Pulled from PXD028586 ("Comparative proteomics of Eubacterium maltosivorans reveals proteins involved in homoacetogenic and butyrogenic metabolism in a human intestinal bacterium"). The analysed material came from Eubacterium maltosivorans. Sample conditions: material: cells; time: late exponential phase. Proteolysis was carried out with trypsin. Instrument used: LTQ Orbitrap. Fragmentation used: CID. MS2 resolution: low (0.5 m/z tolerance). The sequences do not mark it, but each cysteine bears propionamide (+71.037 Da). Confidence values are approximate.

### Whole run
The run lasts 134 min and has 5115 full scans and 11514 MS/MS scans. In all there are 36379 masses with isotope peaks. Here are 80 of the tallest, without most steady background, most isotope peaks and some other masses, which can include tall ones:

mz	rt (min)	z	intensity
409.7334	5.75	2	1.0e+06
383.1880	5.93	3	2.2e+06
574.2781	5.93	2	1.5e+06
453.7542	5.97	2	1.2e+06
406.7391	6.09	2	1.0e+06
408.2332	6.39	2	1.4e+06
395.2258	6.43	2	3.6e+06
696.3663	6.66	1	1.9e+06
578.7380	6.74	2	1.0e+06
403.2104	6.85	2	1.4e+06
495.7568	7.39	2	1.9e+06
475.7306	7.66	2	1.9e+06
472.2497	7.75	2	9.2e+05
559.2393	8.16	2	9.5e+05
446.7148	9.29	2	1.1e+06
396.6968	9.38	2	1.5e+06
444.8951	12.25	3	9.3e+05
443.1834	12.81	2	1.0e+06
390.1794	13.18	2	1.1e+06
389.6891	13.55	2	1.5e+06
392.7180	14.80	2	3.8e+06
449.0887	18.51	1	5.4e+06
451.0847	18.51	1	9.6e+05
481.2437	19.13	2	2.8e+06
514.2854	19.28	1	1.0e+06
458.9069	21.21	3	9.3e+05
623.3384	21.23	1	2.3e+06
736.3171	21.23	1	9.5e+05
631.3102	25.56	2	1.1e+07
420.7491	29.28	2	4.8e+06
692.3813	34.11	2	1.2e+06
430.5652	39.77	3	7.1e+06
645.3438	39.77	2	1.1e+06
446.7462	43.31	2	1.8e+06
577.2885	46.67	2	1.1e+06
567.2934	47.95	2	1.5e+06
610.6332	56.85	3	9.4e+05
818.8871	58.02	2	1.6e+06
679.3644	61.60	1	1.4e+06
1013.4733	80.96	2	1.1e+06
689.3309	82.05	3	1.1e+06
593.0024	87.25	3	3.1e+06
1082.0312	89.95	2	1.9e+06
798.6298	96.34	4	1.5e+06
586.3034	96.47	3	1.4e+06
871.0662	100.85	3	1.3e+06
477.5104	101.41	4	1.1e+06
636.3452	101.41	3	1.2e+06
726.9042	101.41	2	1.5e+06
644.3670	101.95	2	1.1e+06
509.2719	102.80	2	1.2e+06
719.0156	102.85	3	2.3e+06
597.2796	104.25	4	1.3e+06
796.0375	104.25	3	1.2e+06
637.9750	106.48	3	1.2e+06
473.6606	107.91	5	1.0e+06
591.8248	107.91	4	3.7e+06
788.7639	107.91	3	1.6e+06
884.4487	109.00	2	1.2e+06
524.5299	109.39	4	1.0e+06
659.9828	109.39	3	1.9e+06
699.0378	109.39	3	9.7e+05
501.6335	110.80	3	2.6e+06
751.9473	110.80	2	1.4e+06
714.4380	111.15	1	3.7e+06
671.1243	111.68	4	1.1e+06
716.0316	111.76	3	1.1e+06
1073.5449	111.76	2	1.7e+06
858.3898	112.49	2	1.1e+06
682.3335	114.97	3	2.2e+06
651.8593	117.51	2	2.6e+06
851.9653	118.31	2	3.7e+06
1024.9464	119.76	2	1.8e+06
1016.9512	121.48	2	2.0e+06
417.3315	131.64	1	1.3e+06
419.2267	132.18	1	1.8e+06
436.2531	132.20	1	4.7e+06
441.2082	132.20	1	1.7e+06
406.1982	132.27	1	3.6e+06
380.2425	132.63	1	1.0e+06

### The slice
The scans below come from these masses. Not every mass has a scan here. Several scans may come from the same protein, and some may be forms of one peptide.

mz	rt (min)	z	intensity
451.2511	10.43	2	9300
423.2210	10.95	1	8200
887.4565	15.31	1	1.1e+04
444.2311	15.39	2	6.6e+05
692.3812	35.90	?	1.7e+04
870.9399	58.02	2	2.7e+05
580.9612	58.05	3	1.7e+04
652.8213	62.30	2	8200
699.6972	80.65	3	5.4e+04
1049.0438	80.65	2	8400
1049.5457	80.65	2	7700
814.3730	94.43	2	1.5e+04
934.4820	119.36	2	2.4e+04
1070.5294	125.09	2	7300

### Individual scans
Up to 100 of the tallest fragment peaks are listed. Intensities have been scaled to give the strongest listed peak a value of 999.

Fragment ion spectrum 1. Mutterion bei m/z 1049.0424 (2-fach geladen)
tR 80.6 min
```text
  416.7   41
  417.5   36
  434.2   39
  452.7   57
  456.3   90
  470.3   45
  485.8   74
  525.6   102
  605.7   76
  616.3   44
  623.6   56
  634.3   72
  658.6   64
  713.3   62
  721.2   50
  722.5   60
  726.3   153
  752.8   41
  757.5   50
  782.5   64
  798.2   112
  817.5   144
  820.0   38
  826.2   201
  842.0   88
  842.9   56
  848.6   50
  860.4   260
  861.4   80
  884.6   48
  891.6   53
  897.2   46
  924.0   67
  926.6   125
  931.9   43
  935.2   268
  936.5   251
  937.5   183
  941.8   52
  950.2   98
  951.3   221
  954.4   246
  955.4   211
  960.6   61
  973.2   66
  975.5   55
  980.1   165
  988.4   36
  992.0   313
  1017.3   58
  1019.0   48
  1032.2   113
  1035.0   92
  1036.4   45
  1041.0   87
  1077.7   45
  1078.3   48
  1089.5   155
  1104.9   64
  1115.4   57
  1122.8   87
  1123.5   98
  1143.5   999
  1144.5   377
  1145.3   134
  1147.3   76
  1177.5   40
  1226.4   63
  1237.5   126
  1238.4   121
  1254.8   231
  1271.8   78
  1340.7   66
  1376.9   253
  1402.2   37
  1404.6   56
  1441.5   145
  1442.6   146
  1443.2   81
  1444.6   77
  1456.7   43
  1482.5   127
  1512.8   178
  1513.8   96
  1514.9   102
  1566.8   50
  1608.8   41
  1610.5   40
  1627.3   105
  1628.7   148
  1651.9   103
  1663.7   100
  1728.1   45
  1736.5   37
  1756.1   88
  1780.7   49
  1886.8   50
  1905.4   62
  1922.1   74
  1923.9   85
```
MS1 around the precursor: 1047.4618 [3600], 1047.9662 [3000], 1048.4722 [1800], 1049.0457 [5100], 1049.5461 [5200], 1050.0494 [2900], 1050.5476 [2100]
Proposed sequence: DLKIDAGLQPADEDTVVAAR
Probability: 99%
Other contenders: none
Protein: Propanediol dehydratase large subunit PduC (pduC, A0A4P9C890)
Annotation:
y11: 1143.5
y11 13C: 1144.5
y19 2+: 992.0
y18 2+: 935.2
y8: 860.4
b9-H2O: 936.5
b9: 954.4
b8: 826.2
y15: 1512.8
y14 13C: 1442.6
y14: 1441.5
b12: 1237.5
b12 13C: 1238.4
b16-H2O: 1663.7
y15 13C: 1513.8
y8 13C: 861.4
y9: 975.5
b17: 1780.7
b4: 470.3
y6: 616.3

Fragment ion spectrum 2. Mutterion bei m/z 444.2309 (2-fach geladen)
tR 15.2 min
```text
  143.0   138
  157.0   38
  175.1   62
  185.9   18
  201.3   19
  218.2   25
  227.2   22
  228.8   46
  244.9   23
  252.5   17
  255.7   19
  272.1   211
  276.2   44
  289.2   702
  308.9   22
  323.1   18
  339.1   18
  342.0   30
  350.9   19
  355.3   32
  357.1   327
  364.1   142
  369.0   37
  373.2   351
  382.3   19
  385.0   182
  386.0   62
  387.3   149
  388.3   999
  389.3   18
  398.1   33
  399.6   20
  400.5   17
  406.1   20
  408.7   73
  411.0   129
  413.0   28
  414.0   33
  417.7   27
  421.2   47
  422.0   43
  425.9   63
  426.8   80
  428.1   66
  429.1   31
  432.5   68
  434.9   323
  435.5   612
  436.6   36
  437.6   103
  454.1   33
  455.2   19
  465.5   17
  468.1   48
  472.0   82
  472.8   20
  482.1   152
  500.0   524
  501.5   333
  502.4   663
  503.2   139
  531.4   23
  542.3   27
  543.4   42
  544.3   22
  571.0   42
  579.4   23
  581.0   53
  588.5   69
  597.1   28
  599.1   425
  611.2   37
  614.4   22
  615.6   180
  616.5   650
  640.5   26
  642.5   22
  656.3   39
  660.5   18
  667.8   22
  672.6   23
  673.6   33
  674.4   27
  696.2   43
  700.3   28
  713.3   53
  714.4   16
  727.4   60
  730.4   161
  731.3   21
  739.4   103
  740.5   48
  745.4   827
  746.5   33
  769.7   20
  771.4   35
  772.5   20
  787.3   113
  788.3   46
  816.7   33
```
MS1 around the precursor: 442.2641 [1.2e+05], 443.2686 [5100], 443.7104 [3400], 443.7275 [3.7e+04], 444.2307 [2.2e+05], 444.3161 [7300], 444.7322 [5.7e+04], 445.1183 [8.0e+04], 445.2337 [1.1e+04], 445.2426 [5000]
Proposed sequence: AAEDLVNR
Probability: 99%
Other contenders: none
Protein: Propanediol dehydratase large subunit PduC (pduC, A0A4P9C890)
Annotation:
y3: 388.3
y6: 745.4
y2: 289.2
y5: 616.5
parent-H2O 2+: 435.5
b6: 599.1
y6 2+: 373.2
y4: 501.5
b3: 272.1
b5-H2O: 482.1
b4: 387.3
b2: 143.0
y1: 175.1
y6-H2O: 727.4
b7: 713.3
y6 13C: 746.5
y3 13C: 389.3
b7 13C: 714.4

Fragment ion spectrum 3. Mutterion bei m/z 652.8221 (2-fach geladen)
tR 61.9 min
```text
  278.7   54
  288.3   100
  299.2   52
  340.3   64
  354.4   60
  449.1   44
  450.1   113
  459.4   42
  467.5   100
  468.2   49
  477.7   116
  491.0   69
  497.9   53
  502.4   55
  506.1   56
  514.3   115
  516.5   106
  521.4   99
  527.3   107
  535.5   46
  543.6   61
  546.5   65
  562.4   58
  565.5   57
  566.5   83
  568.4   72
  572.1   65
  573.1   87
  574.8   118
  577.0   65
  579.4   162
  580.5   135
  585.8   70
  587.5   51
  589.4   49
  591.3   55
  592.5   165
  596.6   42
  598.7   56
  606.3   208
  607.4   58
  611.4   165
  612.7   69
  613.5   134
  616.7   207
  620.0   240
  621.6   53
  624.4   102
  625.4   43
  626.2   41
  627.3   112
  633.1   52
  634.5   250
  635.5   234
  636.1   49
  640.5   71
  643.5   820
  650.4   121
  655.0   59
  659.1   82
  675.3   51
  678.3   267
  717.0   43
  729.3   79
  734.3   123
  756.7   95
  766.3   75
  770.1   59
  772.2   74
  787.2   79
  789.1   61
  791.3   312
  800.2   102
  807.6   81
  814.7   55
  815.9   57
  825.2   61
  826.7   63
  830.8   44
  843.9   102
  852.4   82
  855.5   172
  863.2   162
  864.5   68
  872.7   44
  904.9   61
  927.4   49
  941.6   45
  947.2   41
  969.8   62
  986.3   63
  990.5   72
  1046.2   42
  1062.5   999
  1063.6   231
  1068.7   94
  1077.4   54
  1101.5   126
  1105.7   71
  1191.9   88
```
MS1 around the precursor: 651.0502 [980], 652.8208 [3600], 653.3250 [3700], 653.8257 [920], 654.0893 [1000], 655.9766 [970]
Proposed sequence: IEN(deam)GVIVEMDGK
Probability: 98%
Other contenders: none
Protein: Propanediol dehydratase large subunit PduC (pduC, A0A4P9C890)
Annotation:
y10: 1062.5
parent-H2O 2+: 643.5
y7: 791.3
y6: 678.3
y10 13C: 1063.6
b8: 855.5
b10: 1101.5
b5: 514.3
y4: 450.1
b6: 627.3

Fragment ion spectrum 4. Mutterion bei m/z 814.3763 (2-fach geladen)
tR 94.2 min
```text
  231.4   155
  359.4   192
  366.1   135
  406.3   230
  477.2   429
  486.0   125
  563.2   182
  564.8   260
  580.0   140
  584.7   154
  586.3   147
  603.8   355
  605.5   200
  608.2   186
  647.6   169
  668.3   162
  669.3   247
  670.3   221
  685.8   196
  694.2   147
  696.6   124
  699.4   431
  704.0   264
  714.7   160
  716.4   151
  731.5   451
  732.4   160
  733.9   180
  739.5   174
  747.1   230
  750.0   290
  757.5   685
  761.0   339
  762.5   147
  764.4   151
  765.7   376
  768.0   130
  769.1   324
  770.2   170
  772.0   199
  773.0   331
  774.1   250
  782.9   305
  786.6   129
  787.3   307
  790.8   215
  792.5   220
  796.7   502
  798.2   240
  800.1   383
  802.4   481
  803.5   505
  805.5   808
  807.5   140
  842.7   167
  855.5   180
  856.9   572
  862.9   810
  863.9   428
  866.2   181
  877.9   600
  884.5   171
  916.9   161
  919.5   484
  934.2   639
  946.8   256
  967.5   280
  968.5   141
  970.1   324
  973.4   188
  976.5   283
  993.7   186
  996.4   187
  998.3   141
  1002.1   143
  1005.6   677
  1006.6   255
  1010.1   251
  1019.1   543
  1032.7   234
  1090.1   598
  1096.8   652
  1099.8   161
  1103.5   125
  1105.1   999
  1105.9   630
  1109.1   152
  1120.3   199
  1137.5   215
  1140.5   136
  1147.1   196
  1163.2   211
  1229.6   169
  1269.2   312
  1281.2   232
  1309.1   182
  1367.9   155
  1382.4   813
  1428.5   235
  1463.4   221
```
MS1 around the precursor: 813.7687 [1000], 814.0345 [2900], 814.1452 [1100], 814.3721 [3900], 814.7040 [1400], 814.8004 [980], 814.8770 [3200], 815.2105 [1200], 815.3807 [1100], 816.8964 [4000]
Proposed sequence: AQEYMAMDSLEIAR
Probability: 99%
Other contenders: none
Protein: Propanediol dehydratase large subunit PduC (pduC, A0A4P9C890)
Annotation:
b12: 1382.4
parent-H2O 2+: 805.5
y9: 1005.6
y8: 934.2
y7: 803.5
y9 13C: 1006.6
y12: 1428.5
y3: 359.4
b6: 694.2
b10: 1140.5

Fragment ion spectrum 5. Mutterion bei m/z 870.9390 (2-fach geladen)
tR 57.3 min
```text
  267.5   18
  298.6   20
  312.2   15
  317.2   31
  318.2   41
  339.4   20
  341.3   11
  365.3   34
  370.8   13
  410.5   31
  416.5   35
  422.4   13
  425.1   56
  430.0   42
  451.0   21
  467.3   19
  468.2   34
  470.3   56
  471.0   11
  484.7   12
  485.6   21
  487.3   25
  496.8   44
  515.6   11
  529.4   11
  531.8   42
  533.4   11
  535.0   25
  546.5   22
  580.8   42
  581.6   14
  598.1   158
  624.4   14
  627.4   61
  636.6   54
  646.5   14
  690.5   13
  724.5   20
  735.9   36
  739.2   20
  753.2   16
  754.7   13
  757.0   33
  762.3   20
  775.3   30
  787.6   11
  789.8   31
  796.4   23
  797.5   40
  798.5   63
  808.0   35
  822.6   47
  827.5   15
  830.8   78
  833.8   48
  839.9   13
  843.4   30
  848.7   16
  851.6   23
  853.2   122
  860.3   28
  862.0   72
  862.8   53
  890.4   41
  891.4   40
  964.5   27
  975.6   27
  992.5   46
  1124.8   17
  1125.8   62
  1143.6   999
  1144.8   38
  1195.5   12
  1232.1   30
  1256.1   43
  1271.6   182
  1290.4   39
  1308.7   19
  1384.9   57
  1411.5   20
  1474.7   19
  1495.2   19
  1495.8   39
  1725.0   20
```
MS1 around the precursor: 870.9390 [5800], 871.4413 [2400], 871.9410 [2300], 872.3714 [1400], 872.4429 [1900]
Relative to scan 1, the neutral mass is about 356.21 Da lighter. Recurring here: scan 1's y8, y9 and y11. Moved by the same mass, divided by the ion's charge: that scan's b8 to 470.3 (b5 here), b9 to 598.1 (b6 here), y18 2+ to 757.0 (y15 2+ here).
Proposed sequence: IDAGLQPADEDTVVAAR
Probability: 99%
Other contenders: none
Protein: Propanediol dehydratase large subunit PduC (pduC, A0A4P9C890)
Annotation:
y11: 1143.6
y12: 1271.6
b6: 598.1
parent-H2O 2+: 862.0
y13: 1384.9
b5: 470.3
y12 2+: 636.6
b10-H2O: 992.5
y11 13C: 1144.8
y15 2+: 757.0
y3: 317.2
y8-NH3: 843.4
y8: 860.3
y9: 975.6

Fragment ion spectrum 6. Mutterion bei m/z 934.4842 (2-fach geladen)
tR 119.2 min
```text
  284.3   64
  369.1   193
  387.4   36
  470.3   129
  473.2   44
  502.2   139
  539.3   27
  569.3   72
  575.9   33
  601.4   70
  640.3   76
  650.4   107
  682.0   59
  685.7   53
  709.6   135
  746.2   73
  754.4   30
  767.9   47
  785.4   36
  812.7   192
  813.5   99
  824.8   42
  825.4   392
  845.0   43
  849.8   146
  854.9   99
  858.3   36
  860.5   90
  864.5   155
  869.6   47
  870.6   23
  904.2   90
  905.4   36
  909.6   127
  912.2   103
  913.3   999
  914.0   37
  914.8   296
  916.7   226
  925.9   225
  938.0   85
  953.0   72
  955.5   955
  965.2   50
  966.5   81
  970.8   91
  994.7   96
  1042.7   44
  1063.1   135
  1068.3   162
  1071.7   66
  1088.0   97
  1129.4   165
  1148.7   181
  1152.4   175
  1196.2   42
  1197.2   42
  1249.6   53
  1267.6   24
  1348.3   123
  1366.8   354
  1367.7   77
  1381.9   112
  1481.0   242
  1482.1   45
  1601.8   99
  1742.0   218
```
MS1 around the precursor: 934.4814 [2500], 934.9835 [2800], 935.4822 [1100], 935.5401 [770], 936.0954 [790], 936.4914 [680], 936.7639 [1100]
Proposed sequence: WKEIQDIPWAVDPASI
Probability: 99%
Other contenders: none
Protein: Propanediol dehydratase large subunit PduC (pduC, A0A4P9C890)
Annotation:
b7: 913.3
y9: 955.5
b14 2+: 825.4
b11: 1366.8
y4-H2O: 369.1
y10: 1068.3
y5: 502.2
b11 13C: 1367.7
y6: 601.4
b10-H2O: 1249.6
y8: 858.3
b4-H2O: 539.3
b10: 1267.6

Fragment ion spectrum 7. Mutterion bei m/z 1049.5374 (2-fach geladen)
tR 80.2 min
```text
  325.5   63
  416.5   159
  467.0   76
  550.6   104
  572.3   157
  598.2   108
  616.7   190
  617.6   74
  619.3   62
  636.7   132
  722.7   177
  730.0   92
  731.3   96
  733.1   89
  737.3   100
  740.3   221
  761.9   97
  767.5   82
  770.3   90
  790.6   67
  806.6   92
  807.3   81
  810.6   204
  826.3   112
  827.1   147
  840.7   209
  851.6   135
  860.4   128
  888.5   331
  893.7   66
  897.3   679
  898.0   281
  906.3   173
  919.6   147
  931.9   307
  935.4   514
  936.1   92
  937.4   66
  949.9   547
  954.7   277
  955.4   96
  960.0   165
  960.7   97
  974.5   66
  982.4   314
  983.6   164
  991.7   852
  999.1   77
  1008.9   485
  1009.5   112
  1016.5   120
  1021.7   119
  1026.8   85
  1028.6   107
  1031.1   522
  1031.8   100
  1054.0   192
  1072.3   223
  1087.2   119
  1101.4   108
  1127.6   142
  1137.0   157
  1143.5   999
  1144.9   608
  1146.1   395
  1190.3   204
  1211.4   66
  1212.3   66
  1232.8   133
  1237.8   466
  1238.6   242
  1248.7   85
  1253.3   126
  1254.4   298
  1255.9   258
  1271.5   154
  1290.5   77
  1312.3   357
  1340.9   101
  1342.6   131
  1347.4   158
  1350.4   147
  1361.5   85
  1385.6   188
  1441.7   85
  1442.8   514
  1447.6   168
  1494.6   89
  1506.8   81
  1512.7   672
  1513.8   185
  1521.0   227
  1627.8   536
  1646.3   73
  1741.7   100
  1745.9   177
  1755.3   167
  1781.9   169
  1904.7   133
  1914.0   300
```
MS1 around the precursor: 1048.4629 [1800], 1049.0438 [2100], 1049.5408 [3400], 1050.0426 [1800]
Proposed sequence: DLKIDAGLQPADEDTVVAAR via the M+1 peak
Probability: 50%
Other contenders: DLKIDAGLQ(deam)PADEDTVVAAR - 20%
Protein: Propanediol dehydratase large subunit PduC (pduC, A0A4P9C890), if the peptide is right
Annotation (best match):
y11: 1143.5
y19 2+: 991.7
y15: 1512.7
y16: 1627.8
y18 2+: 935.4
b12: 1237.8
b9: 954.7
b12 13C: 1238.6
y15 13C: 1513.8
y4: 416.5
y11 2+: 572.3
y12: 1271.5
y8: 860.4
b8: 826.3
y10-H2O: 1028.6
y7: 731.3
y14: 1441.7
b9-NH3: 937.4
b12 2+: 619.3

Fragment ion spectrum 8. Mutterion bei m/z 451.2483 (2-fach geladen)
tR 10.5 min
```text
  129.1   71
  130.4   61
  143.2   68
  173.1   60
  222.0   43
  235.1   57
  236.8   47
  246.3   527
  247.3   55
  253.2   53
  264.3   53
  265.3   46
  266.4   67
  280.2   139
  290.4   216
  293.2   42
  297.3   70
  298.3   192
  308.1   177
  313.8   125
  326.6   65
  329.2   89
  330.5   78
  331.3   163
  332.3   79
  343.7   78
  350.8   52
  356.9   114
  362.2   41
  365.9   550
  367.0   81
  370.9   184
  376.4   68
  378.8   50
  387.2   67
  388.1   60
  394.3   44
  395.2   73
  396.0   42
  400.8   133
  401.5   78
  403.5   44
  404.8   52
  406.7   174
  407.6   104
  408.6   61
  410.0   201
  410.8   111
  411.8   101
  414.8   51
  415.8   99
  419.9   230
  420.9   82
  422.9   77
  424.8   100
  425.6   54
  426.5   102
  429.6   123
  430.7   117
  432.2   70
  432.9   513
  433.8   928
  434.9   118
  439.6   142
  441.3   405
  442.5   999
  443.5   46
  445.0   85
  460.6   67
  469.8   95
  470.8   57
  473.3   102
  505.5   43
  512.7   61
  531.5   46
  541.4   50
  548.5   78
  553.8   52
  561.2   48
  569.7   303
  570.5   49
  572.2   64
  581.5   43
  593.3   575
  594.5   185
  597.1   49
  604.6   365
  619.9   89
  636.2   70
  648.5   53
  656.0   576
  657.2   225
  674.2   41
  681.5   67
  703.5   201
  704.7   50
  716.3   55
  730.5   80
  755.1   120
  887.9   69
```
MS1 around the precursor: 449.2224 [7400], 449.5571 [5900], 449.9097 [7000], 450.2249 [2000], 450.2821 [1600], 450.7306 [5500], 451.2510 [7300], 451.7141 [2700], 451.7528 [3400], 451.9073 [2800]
Proposed sequence: TPVAATDVK
Probability: 40%
Other contenders: none
Protein: CHAP domain-containing protein (CPZ25_008220, A0A4P9C7G3), if the peptide is right
Annotation:
parent-H2O 2+: 442.5
y2: 246.3
y6: 604.6
y7: 703.5
b3: 298.3
b3-H2O: 280.2
y8 2+: 400.8
b6: 541.4
y7 13C: 704.7

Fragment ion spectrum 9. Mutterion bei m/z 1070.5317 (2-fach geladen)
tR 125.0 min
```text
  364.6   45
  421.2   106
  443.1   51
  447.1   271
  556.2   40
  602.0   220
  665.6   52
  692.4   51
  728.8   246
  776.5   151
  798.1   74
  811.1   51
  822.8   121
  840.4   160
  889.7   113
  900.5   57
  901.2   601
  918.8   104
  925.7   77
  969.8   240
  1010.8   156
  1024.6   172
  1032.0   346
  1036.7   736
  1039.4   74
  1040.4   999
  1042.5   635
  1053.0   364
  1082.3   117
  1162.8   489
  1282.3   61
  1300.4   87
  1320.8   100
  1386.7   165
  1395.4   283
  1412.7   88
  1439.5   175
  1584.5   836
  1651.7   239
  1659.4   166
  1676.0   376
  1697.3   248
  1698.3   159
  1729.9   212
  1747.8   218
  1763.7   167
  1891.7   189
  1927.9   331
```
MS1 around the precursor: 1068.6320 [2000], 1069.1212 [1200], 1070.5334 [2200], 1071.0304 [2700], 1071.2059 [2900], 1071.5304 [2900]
Proposed sequence: ITEVLGNMTVLEMMMAQTK
Probability: 90%
Other contenders: none
Protein: Propanediol dehydratase large subunit PduC (pduC, A0A4P9C890)
Annotation:
b10-H2O: 1040.4
y14: 1584.5
y12-H2O: 1395.4
y4: 447.1
b16-NH3: 1747.8
y7 or b8-H2O: 840.4
y9: 1082.3
b12: 1300.4
b4: 443.1
b5: 556.2

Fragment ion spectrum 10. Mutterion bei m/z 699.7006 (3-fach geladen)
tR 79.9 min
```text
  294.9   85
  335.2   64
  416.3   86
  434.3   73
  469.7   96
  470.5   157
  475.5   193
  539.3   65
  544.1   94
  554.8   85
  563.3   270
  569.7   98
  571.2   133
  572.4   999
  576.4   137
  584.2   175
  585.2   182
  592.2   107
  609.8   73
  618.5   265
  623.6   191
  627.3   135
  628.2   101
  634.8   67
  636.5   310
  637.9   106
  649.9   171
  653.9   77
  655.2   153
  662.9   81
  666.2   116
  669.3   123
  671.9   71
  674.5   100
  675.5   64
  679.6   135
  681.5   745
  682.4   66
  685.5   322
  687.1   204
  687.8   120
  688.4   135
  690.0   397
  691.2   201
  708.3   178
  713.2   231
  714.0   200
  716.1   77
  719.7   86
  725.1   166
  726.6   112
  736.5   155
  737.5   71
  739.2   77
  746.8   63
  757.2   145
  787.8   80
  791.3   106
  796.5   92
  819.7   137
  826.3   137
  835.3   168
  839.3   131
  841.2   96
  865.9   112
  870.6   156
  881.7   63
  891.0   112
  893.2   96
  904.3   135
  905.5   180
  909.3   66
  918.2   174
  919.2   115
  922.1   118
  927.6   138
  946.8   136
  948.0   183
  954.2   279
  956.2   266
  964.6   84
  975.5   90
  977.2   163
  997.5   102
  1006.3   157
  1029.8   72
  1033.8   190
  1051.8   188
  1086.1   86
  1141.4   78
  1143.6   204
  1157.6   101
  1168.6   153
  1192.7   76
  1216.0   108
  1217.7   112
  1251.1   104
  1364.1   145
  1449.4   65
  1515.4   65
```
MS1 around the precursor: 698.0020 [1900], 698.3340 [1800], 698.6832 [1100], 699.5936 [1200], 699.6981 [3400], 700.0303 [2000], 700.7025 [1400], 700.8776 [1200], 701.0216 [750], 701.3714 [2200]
The same neutral mass as scan 1, in a different charge state. Recurring here: that scan's b8, y9 and y11.
Proposed sequence: DLKIDAGLQPADEDTVVAAR
Probability: 99%
Other contenders: none
Protein: Propanediol dehydratase large subunit PduC (pduC, A0A4P9C890)
Annotation:
y11 2+: 572.4
y12 2+: 636.5
y11: 1143.6
b5: 585.2
y15 2+: 757.2
b8: 826.3
b17 2+: 891.0
b16 2+: 841.2
y9: 975.5
y4: 416.3

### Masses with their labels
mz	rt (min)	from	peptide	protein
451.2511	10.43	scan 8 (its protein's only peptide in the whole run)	TPVAATDVK (only a guess)	CHAP domain-containing protein (A0A4P9C7G3), if the peptide is right (rests on one peptide)
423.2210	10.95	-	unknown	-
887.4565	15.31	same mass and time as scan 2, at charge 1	AAEDLVNR	pduC
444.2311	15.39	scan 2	AAEDLVNR	pduC
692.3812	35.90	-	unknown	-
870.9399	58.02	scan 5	IDAGLQPADEDTVVAAR	pduC
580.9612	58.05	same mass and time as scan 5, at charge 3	IDAGLQPADEDTVVAAR	pduC
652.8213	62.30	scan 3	IEN(deam)GVIVEMDGK	pduC
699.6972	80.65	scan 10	DLKIDAGLQPADEDTVVAAR	pduC
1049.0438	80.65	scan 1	DLKIDAGLQPADEDTVVAAR	pduC
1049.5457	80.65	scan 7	DLKIDAGLQPADEDTVVAAR via the M+1 peak (uncertain)	pduC, if the peptide is right
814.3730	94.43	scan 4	AQEYMAMDSLEIAR	pduC
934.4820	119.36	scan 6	WKEIQDIPWAVDPASI	pduC
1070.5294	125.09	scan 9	ITEVLGNMTVLEMMMAQTK	pduC

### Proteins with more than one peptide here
- Scans 1, 2, 3, 4, 5, 6, 9 and 10: 7 peptides of Propanediol dehydratase large subunit PduC (pduC, A0A4P9C890). These scans cover residues 43-54, 76-89, 113-131, 393-412, 459-466 and 537-552 of its 552 residues. Scan 7 may belong here too.